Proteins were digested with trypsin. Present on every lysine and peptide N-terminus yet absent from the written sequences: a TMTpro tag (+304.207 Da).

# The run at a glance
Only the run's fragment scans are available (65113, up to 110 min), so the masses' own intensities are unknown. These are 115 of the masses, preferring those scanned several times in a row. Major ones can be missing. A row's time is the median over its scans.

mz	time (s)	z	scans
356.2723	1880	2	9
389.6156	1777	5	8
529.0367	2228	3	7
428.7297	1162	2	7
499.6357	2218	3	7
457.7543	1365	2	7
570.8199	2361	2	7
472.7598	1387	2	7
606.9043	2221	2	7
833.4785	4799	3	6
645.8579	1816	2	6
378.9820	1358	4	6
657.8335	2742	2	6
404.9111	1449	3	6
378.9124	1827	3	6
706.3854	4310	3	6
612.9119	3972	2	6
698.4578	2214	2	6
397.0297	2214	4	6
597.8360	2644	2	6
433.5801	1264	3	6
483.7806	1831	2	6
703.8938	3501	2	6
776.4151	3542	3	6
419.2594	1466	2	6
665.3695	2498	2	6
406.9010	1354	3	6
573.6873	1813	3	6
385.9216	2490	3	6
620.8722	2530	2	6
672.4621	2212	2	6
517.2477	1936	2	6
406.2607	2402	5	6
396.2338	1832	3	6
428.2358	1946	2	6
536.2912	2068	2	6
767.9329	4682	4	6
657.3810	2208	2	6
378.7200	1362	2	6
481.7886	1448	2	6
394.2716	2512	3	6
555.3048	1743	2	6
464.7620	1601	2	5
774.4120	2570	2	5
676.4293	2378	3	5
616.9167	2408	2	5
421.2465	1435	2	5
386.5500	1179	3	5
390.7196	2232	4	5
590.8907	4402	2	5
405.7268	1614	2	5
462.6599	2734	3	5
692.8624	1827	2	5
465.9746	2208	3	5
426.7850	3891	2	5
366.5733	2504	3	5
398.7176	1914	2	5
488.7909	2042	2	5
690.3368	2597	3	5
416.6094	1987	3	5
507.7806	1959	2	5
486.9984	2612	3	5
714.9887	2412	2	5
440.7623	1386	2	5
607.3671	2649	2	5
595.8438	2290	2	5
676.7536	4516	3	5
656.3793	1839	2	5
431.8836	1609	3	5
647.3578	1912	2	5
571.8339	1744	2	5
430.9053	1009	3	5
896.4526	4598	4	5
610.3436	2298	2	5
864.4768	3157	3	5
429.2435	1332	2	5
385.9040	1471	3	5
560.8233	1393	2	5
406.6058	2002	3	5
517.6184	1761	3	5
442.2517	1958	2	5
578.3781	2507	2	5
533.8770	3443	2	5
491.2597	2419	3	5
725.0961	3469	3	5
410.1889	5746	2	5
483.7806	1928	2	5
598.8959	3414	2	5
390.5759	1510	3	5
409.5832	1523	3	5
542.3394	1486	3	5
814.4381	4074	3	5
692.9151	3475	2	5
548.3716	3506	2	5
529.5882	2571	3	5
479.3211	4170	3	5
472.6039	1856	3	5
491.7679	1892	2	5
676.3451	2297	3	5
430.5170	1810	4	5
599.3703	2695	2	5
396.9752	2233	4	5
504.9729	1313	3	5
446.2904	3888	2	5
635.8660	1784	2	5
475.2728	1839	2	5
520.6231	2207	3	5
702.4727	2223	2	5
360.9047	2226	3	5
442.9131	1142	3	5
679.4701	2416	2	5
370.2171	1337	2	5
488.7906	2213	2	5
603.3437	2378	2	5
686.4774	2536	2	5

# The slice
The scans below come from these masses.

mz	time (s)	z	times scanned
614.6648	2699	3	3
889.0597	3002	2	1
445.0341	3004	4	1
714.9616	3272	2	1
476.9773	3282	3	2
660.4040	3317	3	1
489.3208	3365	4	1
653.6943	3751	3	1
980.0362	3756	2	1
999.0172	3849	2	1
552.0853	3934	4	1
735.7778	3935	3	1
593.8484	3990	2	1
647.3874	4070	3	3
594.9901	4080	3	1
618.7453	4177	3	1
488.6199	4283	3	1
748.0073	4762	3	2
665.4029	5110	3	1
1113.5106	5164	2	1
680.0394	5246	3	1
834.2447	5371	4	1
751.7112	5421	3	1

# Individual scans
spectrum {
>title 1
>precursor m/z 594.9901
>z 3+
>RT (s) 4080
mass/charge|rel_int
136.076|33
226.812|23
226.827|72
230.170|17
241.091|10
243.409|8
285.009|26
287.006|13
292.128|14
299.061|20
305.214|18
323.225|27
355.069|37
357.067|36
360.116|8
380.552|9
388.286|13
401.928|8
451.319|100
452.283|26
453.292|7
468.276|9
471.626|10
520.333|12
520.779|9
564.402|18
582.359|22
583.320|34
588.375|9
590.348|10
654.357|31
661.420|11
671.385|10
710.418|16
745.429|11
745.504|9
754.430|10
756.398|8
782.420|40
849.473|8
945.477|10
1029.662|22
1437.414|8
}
Ion assignments:
451.319 y1
582.359 y2
710.418 y3
452.283 b1
583.320 b2
654.357 b3
782.420 b4
945.477 b5
136.076 imm Y
305.214 tag ion
Likeliest peptide: FMAQYQQMK
Confidence: almost certain
Runners-up: nothing close

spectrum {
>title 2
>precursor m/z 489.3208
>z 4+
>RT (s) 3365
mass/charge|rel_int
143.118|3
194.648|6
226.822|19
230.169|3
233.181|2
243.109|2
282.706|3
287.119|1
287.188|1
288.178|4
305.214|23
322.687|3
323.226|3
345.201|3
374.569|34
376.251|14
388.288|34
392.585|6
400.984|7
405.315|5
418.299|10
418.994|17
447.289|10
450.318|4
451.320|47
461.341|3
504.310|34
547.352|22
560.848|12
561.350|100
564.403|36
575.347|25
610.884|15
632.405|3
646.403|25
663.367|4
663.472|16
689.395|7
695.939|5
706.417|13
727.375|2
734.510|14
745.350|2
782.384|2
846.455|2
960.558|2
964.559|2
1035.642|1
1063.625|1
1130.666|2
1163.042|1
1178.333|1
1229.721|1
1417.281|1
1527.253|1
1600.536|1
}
Ion assignments:
451.320 y1
564.403 y2
282.706 y2++
663.472 y3
734.510 y4
376.251 b1
447.289 b2
504.310 b3
575.347 b4
689.395 b5
561.350 b6++
610.884 b7++
646.403 b8++
695.939 b9++
547.352 a4
243.109 int(GAN)
305.214 tag ion
Likeliest peptide: AAGANKVAVIK
Confidence: almost certain
Runners-up: nothing close

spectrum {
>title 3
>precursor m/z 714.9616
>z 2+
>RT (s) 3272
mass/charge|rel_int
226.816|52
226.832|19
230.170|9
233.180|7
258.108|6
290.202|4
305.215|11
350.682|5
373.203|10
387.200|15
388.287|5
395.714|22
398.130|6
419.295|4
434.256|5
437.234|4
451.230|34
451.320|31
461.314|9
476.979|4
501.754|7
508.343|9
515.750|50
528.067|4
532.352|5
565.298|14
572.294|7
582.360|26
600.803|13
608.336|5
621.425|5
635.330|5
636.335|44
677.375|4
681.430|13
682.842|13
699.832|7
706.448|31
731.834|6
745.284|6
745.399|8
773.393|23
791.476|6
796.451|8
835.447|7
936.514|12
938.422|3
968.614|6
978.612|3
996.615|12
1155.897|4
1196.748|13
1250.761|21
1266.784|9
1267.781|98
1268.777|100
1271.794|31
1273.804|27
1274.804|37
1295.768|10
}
Ion assignments:
451.320 y1
508.343 y2
621.425 y3
968.614 y6
461.314 b1
532.352 b2
978.612 b6
791.476 b4-NH3
706.448 precursor-NH3++
305.215 tag ion
Likeliest peptide: RALYLGK
Confidence: highly likely
Runners-up: nothing close
Probably mixed in: EMAHQELGM(ox)DVMK, 3+, precursor 715.03. Ions: b2 565.298, y2 582.360, b3 636.335, y3 681.430, b4 773.393, y4 796.451

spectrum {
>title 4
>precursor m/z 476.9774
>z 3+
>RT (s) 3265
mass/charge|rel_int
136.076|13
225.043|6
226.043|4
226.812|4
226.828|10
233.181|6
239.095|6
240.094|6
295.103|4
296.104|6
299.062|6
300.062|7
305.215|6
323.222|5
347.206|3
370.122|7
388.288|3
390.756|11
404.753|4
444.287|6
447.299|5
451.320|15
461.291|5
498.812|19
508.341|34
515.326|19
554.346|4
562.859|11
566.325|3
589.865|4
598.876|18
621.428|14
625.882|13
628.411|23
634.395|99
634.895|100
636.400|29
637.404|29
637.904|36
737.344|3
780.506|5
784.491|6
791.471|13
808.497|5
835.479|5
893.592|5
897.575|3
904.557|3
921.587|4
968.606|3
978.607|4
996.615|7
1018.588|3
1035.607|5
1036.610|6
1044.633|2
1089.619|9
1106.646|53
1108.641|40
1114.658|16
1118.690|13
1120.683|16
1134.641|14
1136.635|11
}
Same neutral mass as scan 3, in a different charge state and at about the same time. Shared peaks include that scan's b6, y1, y2, y3 and y6.
Ion assignments:
451.320 y1
508.341 y2
621.428 y3
784.491 y4
897.575 y5
968.606 y6
323.222 b3++
808.497 b4
404.753 b4++
921.587 b5
461.291 b5++
978.607 b6
515.326 b2-NH3
628.411 b3-NH3
791.471 b4-NH3
904.557 b5-NH3
780.506 a4
893.592 a5
136.076 imm Y
305.215 tag ion
Likeliest peptide: RALYLGK
Confidence: almost certain
Runners-up: nothing close

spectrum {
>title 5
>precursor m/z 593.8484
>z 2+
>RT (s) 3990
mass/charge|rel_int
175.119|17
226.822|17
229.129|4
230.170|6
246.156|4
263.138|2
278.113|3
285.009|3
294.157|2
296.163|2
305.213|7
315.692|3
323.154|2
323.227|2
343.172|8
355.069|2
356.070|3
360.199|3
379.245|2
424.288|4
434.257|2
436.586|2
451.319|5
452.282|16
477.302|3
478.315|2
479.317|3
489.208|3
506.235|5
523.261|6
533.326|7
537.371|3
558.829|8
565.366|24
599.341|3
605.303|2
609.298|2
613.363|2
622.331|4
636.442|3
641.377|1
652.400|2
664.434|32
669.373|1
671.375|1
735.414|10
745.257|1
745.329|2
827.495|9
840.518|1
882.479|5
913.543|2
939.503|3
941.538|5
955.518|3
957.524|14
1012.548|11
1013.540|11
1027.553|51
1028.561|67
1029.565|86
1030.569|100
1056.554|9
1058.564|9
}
Ion assignments:
175.119 y1
246.156 y2
360.199 y3
523.261 y4
622.331 y5
735.414 y6
452.282 b1
565.366 b2
664.434 b3
827.495 b4
941.538 b5
229.129 y2-NH3
343.172 y3-NH3
506.235 y4-NH3
605.303 y5-NH3
424.288 a1
537.371 a2
636.442 a3
913.543 a5
305.213 tag ion
Likeliest peptide: FLVYNAR
Confidence: almost certain
Runners-up: nothing close

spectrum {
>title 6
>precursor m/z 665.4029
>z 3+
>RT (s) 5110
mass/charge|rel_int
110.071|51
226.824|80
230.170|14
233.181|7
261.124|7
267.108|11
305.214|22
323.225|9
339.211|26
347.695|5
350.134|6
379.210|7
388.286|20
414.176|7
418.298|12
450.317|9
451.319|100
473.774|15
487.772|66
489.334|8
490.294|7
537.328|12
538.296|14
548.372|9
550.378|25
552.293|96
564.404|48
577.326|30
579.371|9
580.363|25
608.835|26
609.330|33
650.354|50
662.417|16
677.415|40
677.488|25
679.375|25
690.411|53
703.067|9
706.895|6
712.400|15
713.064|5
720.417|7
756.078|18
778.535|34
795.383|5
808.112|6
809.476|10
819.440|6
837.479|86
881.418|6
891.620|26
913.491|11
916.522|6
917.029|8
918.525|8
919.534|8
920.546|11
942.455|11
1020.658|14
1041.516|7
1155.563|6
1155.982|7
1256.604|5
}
Ion assignments:
451.319 y1
564.404 y2
677.488 y3
778.535 y4
891.620 y5
1020.658 y6
490.294 b2
577.326 b3
690.411 b4
837.479 b5
487.772 b6++
552.293 b7++
608.835 b8++
650.354 b9-H2O++
706.895 b10-H2O++
662.417 a4
267.108 int(HE)
414.176 int(FHE)
110.071 imm H
305.214 tag ion
Likeliest peptide: GQSIFHELTLLK
Confidence: almost certain
Runners-up: nothing close

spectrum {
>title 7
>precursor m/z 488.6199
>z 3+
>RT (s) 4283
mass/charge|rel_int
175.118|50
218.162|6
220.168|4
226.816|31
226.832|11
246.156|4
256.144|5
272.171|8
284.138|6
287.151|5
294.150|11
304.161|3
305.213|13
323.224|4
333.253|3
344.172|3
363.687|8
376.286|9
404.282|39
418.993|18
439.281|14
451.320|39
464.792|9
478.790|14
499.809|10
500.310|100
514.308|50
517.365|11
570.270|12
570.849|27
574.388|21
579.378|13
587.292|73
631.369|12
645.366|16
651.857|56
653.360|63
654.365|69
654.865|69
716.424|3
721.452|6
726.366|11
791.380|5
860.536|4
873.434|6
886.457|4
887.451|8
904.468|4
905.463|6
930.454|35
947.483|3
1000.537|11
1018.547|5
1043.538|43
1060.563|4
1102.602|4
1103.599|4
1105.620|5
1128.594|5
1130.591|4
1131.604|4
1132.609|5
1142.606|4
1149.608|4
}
Ion assignments:
175.118 y1
304.161 y2
587.292 y4
294.150 y4++
947.483 y7
1060.563 y8
404.282 b1
517.365 b2
574.388 b3
721.452 b4
439.281 b5++
645.366 b8++
570.270 y4-NH3
726.366 y5-NH3
363.687 y5-NH3++
873.434 y6-NH3
930.454 y7-NH3
1043.538 y8-NH3
860.536 b5-NH3
376.286 a1
305.213 tag ion
Likeliest peptide: VLGFRPWER
Confidence: almost certain
Runners-up: nothing close

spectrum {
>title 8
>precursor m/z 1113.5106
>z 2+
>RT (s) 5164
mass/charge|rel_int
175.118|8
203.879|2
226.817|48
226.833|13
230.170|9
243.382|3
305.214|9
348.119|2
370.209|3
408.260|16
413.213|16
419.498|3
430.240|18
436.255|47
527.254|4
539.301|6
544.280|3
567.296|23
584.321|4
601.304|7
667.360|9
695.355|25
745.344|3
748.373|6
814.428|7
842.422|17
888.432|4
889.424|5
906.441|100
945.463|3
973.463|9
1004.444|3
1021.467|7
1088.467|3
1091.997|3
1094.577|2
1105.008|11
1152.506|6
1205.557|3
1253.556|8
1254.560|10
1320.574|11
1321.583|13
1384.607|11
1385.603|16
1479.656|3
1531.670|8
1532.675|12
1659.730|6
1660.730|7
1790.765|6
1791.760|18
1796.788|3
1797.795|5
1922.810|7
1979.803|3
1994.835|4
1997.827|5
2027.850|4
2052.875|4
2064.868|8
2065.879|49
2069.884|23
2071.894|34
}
Ion assignments:
175.118 y1
430.240 y4
544.280 y5
601.304 y6
748.373 y7
906.441 y9
1021.467 y10
1152.506 y11
1253.556 y12
1384.607 y13
1531.670 y14
1659.730 y15
1790.765 y16
436.255 b1
567.296 b2
695.355 b3
842.422 b4
973.463 b5
1205.557 b7
1320.574 b8
1796.788 b13
413.213 y4-NH3
527.254 y5-NH3
888.432 y9-H2O
889.424 y9-NH3
1004.444 y10-NH3
408.260 a1
539.301 a2
667.360 a3
814.428 a4
945.463 a5
1105.008 precursor-NH3++
305.214 tag ion
1254.560 y12 iso1
1321.583 b8 iso1
1385.603 y13 iso1
1532.675 y14 iso1
1660.730 y15 iso1
1797.795 b13 iso1
Likeliest peptide: MMQFMTMDGTFGNPASR
Confidence: almost certain
Runners-up: nothing close

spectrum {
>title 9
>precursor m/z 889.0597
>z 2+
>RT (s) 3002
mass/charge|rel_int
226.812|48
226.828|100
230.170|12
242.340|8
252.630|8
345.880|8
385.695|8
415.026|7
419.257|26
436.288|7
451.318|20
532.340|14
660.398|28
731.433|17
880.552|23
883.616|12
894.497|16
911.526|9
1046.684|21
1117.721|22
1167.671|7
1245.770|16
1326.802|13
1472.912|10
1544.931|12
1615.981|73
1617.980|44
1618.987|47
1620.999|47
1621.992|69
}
Ion assignments:
451.318 y1
883.616 y2
1046.684 y3
1117.721 y4
1245.770 y5
419.257 b1
532.340 b2
660.398 b3
731.433 b4
894.497 b5
1326.802 b6
880.552 precursor-NH3++
Likeliest peptide: NIQAYKK
Confidence: almost certain
Runners-up: nothing close

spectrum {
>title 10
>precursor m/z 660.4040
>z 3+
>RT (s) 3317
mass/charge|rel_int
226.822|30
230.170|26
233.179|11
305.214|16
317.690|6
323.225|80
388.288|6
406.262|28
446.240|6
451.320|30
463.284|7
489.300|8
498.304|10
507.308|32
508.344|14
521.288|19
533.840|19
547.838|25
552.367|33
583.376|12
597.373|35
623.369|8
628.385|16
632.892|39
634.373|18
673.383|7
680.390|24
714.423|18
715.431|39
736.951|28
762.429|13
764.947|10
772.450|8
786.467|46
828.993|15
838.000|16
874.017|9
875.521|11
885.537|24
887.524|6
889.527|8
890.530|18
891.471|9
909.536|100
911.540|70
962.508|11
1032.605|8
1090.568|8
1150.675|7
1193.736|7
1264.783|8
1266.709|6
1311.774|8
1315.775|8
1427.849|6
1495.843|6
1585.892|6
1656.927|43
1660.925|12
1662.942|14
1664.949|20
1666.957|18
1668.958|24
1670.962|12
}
Ion assignments: nothing assigned
Likeliest peptide: no reliable match

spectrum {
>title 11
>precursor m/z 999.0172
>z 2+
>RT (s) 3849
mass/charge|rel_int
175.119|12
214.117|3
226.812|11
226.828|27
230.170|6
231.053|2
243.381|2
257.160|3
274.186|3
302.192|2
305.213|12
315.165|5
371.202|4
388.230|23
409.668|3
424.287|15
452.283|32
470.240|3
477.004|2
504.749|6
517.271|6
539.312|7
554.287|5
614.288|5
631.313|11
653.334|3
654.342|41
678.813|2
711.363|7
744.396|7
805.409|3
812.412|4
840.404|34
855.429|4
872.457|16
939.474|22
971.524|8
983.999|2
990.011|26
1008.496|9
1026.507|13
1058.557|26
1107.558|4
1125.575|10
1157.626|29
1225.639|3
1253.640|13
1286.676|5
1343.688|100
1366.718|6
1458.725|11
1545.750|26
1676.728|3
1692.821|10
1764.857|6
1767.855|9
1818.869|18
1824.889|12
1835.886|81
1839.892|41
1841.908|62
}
Ion assignments:
175.119 y1
274.186 y2
388.230 y3
517.271 y4
631.313 y5
744.396 y6
872.457 y7
971.524 y8
1058.557 y9
1157.626 y10
1286.676 y11
1343.688 y12
1458.725 y13
1545.750 y14
452.283 b1
539.312 b2
654.342 b3
711.363 b4
840.404 b5
939.474 b6
1026.507 b7
1125.575 b8
1253.640 b9
1366.718 b10
257.160 y2-NH3
371.202 y3-NH3
614.288 y5-NH3
855.429 y7-NH3
1008.496 b7-H2O
1107.558 b8-H2O
424.287 a1
812.412 a5
1225.639 a9
990.011 precursor-H2O++
214.117 int(NV)
315.165 int(SVQ)
305.213 tag ion
Likeliest peptide: FSDGEVSVQINENVR
Confidence: almost certain
Runners-up: nothing close

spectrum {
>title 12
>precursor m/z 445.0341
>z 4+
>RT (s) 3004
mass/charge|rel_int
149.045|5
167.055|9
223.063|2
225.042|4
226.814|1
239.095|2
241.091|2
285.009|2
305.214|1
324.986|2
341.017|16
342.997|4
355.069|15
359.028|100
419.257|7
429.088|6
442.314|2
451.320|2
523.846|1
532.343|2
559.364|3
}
Same neutral mass as scan 9, in a different charge state and at about the same time. Recurring here: scan 9's b1, b2 and y1.
Ion assignments:
451.320 y1
442.314 y2++
523.846 y3++
559.364 y4++
419.257 b1
532.343 b2
305.214 tag ion
Likeliest peptide: NIQAYKK
Confidence: highly likely
Runners-up: nothing close

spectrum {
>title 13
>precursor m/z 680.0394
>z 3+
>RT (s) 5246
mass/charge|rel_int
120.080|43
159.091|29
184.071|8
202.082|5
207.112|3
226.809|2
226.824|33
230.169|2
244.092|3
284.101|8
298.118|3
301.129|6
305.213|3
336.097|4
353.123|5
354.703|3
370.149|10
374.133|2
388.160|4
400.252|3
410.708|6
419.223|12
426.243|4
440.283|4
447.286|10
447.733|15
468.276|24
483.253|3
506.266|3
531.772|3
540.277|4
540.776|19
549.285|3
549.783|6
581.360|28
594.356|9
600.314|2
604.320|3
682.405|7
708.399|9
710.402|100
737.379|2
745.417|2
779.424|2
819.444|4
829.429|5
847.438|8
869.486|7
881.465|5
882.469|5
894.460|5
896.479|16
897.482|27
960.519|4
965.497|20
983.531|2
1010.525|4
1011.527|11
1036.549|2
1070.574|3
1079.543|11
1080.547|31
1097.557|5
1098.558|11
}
Ion assignments:
604.320 y5
847.438 y8
960.519 y9
447.286 b2
594.356 b3
708.399 b4
894.460 b6
965.497 b7
829.429 y8-H2O
120.080 imm F
305.213 tag ion
Likeliest peptide: AAFNEGAILGSVVNFS(-h2o)R
Confidence: about even
Runners-up: AAFNEGAILGS(-h2o)VVNFSR [less likely]

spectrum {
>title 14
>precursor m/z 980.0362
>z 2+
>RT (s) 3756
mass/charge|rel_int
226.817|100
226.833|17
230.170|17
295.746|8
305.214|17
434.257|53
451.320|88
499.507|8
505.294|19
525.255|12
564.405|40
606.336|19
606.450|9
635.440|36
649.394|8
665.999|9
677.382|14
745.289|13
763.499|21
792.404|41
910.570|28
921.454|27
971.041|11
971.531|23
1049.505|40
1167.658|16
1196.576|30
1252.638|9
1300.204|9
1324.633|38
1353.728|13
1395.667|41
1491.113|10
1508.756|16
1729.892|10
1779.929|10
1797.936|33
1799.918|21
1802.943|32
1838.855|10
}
Ion assignments:
451.320 y1
564.405 y2
635.440 y3
763.499 y4
910.570 y5
1167.658 y7
1353.728 y9
434.257 b1
505.294 b2
606.336 b3
677.382 b4
792.404 b5
921.454 b6
1049.505 b7
1196.576 b8
1324.633 b9
1395.667 b10
1508.756 b11
971.041 precursor-H2O++
971.531 precursor-NH3++
305.214 tag ion
Likeliest peptide: EATADEQFQALK
Confidence: almost certain
Runners-up: nothing close

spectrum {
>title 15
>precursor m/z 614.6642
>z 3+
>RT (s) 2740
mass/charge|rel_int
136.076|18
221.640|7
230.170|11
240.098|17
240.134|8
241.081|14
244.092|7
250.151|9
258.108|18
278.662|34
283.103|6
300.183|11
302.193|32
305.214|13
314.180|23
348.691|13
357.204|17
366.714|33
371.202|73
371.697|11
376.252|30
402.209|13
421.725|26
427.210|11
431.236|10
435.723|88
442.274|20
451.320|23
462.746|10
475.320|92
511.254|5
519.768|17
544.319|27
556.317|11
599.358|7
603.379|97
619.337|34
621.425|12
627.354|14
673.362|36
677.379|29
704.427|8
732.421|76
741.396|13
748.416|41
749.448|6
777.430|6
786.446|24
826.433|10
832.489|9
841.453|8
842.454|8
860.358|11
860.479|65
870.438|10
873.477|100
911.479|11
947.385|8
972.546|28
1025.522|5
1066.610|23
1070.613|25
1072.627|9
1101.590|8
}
Ion assignments:
431.236 y3
544.319 y4
673.362 y5
786.446 y6
873.477 y7
972.546 y8
1101.590 y9
442.274 b1
221.640 b1++
250.151 b2++
556.317 b3
278.662 b3++
627.354 b4
314.180 b4++
741.396 b5
371.202 b5++
870.438 b6
435.723 b6++
427.210 b6-NH3++
519.768 b8-H2O++
599.358 a4
305.214 tag ion
Likeliest peptide: HGGANEVSLEIQQR
Confidence: almost certain
Runners-up: nothing close

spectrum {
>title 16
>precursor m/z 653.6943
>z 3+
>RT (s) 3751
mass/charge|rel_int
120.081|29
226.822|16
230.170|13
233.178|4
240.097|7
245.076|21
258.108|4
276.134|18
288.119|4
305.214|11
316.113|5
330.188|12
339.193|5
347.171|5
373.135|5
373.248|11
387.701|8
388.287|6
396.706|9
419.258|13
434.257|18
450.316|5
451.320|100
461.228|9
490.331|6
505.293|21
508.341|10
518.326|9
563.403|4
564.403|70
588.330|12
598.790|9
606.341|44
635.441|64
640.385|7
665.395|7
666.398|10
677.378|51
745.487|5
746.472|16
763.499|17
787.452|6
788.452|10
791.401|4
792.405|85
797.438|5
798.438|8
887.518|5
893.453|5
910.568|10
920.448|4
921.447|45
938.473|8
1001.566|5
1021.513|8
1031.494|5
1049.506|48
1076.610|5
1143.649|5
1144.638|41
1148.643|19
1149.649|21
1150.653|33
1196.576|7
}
The same neutral mass as scan 14, in a different charge state and at about the same time. The peaks in common include that scan's b6, b7, b8, y1, y2, y3, y4 and y5.
Ion assignments:
451.320 y1
564.403 y2
635.441 y3
763.499 y4
910.568 y5
434.257 b1
505.293 b2
606.341 b3
677.378 b4
792.405 b5
921.447 b6
1049.506 b7
1196.576 b8
745.487 y4-H2O
746.472 y4-NH3
1149.649 y7-H2O
588.330 b3-H2O
1031.494 b7-H2O
893.453 a6
1021.513 a7
240.097 int(EQ-H2O)
245.076 int(DE)
258.108 int(EQ)
276.134 int(QF)
288.119 int(TAD)
316.113 int(ADE)
347.171 int(FQA)
373.135 int(DEQ)
120.081 imm F
305.214 tag ion
Likeliest peptide: EATADEQFQALK
Confidence: almost certain
Runners-up: nothing close

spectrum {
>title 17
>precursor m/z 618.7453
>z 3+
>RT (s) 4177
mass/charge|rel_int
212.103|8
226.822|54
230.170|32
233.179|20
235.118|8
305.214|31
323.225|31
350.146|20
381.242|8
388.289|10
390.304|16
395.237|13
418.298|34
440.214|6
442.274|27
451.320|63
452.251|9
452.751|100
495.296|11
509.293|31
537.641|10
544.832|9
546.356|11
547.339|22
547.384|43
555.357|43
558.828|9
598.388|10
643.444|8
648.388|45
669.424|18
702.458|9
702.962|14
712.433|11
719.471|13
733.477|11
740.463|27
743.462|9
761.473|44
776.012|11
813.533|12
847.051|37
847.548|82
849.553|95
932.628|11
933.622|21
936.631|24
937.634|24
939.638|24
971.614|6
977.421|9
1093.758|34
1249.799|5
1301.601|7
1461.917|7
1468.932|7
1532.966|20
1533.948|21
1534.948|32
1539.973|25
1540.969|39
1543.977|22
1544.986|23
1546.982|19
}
Ion assignments:
451.320 y1
1093.758 y4
547.384 y4++
418.298 b1
547.339 b2
648.388 b3
761.473 b4
971.614 b6
702.458 b7++
743.462 b4-H2O
390.304 a1
733.477 a4
643.444 int(PLK)
305.214 tag ion
702.962 b7++ iso1
Likeliest peptide: LETLPLKK
Confidence: almost certain
Runners-up: nothing close

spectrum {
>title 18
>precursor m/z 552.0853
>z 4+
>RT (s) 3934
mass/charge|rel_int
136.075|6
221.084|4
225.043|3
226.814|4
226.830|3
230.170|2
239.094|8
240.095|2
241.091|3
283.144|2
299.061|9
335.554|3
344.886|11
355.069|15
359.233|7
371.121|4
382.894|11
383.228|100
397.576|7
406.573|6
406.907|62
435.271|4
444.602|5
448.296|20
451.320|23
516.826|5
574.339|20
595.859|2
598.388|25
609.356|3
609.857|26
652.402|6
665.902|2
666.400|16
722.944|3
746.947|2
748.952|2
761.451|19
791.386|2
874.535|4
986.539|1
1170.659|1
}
Ion assignments:
451.320 y1
598.388 y2
761.451 y3
874.535 y4
448.296 b3++
516.826 b4++
344.886 b4+++
574.339 b5++
383.228 b5+++
609.857 b6++
406.907 b6+++
666.400 b7++
444.602 b7+++
722.944 b8++
136.075 imm Y
Likeliest peptide: KSAHDALIYFK
Confidence: almost certain
Runners-up: nothing close

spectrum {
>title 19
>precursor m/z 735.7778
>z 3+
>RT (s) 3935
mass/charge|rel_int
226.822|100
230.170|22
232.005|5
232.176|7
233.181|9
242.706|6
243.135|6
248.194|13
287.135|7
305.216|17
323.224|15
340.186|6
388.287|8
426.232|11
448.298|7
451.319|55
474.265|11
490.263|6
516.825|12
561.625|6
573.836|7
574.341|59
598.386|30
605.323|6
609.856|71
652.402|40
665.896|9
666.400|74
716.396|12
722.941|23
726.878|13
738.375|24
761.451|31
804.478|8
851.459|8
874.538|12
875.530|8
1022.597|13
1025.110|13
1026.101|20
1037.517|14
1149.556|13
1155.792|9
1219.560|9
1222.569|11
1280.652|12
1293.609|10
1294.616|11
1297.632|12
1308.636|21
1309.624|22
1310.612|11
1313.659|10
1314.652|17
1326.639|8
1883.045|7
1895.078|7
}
Same neutral mass as scan 18, at another charge and at about the same time. Recurring here: scan 18's b5++, b6++, b7++, b8++, y1, y2, y3 and y4.
Ion assignments:
451.319 y1
598.386 y2
761.451 y3
874.538 y4
448.298 b3++
516.825 b4++
574.341 b5++
609.856 b6++
666.400 b7++
722.941 b8++
804.478 b9++
305.216 tag ion
Likeliest peptide: KSAHDALIYFK
Confidence: almost certain
Runners-up: nothing close

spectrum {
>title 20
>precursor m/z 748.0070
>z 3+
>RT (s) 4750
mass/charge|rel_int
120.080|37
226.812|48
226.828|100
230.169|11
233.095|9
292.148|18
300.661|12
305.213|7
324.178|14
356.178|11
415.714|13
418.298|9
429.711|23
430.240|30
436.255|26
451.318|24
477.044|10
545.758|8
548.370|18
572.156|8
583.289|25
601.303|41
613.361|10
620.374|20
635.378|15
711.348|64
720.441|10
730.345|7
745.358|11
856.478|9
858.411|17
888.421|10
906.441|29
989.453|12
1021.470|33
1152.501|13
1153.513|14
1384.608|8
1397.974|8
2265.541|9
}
Relative to scan 8, the neutral mass is about 15.99 Da heavier. Recurring here: that scan's b1, y4, y6, y9, y10, y11 and y13. Moved by the same mass: that scan's b2 to 583.289, b3 to 711.348, b4 to 858.411, b5 to 989.453.
Ion assignments:
430.240 y4
601.303 y6
906.441 y9
1021.470 y10
1152.501 y11
1384.608 y13
436.255 b1
583.289 b2
711.348 b3
858.411 b4
989.453 b5
292.148 y6-H2O++
888.421 y9-H2O
233.095 int(MT)
120.080 imm F
305.213 tag ion
1153.513 y11 iso1
Likeliest peptide: MM(ox)QFMTMDGTFGNPASR
Confidence: highly likely
Runners-up: nothing close

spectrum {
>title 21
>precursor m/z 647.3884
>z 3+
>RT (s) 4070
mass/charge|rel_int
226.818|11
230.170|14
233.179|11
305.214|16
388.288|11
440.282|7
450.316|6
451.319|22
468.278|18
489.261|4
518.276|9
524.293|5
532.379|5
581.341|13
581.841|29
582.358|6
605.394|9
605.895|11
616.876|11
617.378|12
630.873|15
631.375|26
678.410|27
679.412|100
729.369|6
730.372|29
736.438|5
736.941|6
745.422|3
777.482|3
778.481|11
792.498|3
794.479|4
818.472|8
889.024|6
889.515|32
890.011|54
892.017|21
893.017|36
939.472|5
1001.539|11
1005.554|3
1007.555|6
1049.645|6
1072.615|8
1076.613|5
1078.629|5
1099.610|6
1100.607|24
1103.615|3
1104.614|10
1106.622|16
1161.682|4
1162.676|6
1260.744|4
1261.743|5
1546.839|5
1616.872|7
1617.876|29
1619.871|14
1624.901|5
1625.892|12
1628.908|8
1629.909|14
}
Ion assignments:
451.319 y1
582.358 y2
679.412 y3
778.481 y4
605.895 y5++
736.941 y7++
468.278 b1
730.372 b3
1162.676 b4
581.841 b4++
1261.743 b5
631.375 b5++
745.422 b7++
440.282 a1
305.214 tag ion
Likeliest peptide: YFDKVPMK
Confidence: almost certain
Runners-up: nothing close

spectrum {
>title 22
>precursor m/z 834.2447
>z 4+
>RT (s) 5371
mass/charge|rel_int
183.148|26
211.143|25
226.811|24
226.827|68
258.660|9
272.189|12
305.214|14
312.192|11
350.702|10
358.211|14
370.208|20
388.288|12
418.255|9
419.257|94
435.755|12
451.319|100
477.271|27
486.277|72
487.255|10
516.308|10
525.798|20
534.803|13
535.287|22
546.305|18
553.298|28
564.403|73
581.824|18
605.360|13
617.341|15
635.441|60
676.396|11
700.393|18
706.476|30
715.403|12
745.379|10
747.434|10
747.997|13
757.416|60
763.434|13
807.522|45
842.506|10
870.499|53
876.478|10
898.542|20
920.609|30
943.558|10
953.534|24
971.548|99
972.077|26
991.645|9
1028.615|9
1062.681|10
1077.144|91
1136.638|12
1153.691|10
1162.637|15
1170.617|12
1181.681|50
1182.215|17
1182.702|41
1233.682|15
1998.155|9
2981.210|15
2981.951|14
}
Ion assignments:
451.319 y1
564.403 y2
635.441 y3
706.476 y4
807.522 y5
920.609 y6
991.645 y7
1062.681 y8
747.997 y9++
898.542 y12++
972.077 y13++
1028.615 y14++
1077.144 y15++
1182.215 y17++
419.257 b1
516.308 b2
700.393 b4
757.416 b5
870.499 b6
971.548 b7
1181.681 b9
1136.638 b16++
953.534 b7-H2O
842.506 a6
943.558 a7
1153.691 a9
183.148 int(PL-CO)
211.143 int(PL)
312.192 int(ITP)
358.211 int(PLF)
487.255 int(PLFE)
553.298 int(PPSGIT)
605.360 int(GDK)
676.396 int(GDKA)
305.214 tag ion
Likeliest peptide: NPPSGITPLPLFEGDKAALTAALK
Confidence: almost certain
Runners-up: nothing close

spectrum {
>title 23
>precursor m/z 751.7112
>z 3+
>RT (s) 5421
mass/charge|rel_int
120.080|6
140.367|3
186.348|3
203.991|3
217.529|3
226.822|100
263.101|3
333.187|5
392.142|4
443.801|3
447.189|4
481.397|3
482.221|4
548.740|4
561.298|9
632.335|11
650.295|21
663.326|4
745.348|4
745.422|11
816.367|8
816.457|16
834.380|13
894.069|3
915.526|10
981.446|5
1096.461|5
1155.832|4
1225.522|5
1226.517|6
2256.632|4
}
Ion assignments:
333.187 y3
561.298 y5
632.335 y6
745.422 y7
816.457 y8
915.526 y9
650.295 b3
834.380 b5
981.446 b6
1225.522 b8
816.367 b5-H2O
263.101 int(FD)
392.142 int(FDE)
447.189 int(DPSF)
120.080 imm F
1226.517 b8 iso1
Likeliest peptide: DDDPSFDELVALAVETGR
Confidence: almost certain
Runners-up: nothing close

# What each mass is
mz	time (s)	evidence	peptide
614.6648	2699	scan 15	HGGANEVSLEIQQR
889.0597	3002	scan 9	NIQAYKK
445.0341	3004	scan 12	NIQAYKK
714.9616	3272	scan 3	RALYLGK
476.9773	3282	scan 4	RALYLGK
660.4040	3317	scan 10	unknown
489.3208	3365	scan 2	AAGANKVAVIK
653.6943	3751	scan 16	EATADEQFQALK
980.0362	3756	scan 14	EATADEQFQALK
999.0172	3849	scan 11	FSDGEVSVQINENVR
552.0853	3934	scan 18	KSAHDALIYFK
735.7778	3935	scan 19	KSAHDALIYFK
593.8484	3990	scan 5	FLVYNAR
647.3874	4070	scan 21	YFDKVPMK
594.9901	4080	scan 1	FMAQYQQMK
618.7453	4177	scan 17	LETLPLKK
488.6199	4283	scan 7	VLGFRPWER
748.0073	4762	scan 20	MM(ox)QFMTMDGTFGNPASR
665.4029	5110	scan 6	GQSIFHELTLLK
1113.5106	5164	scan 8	MMQFMTMDGTFGNPASR
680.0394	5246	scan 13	AAFNEGAILGSVVNFS(-h2o)R (uncertain)
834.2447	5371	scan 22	NPPSGITPLPLFEGDKAALTAALK
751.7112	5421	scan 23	DDDPSFDELVALAVETGR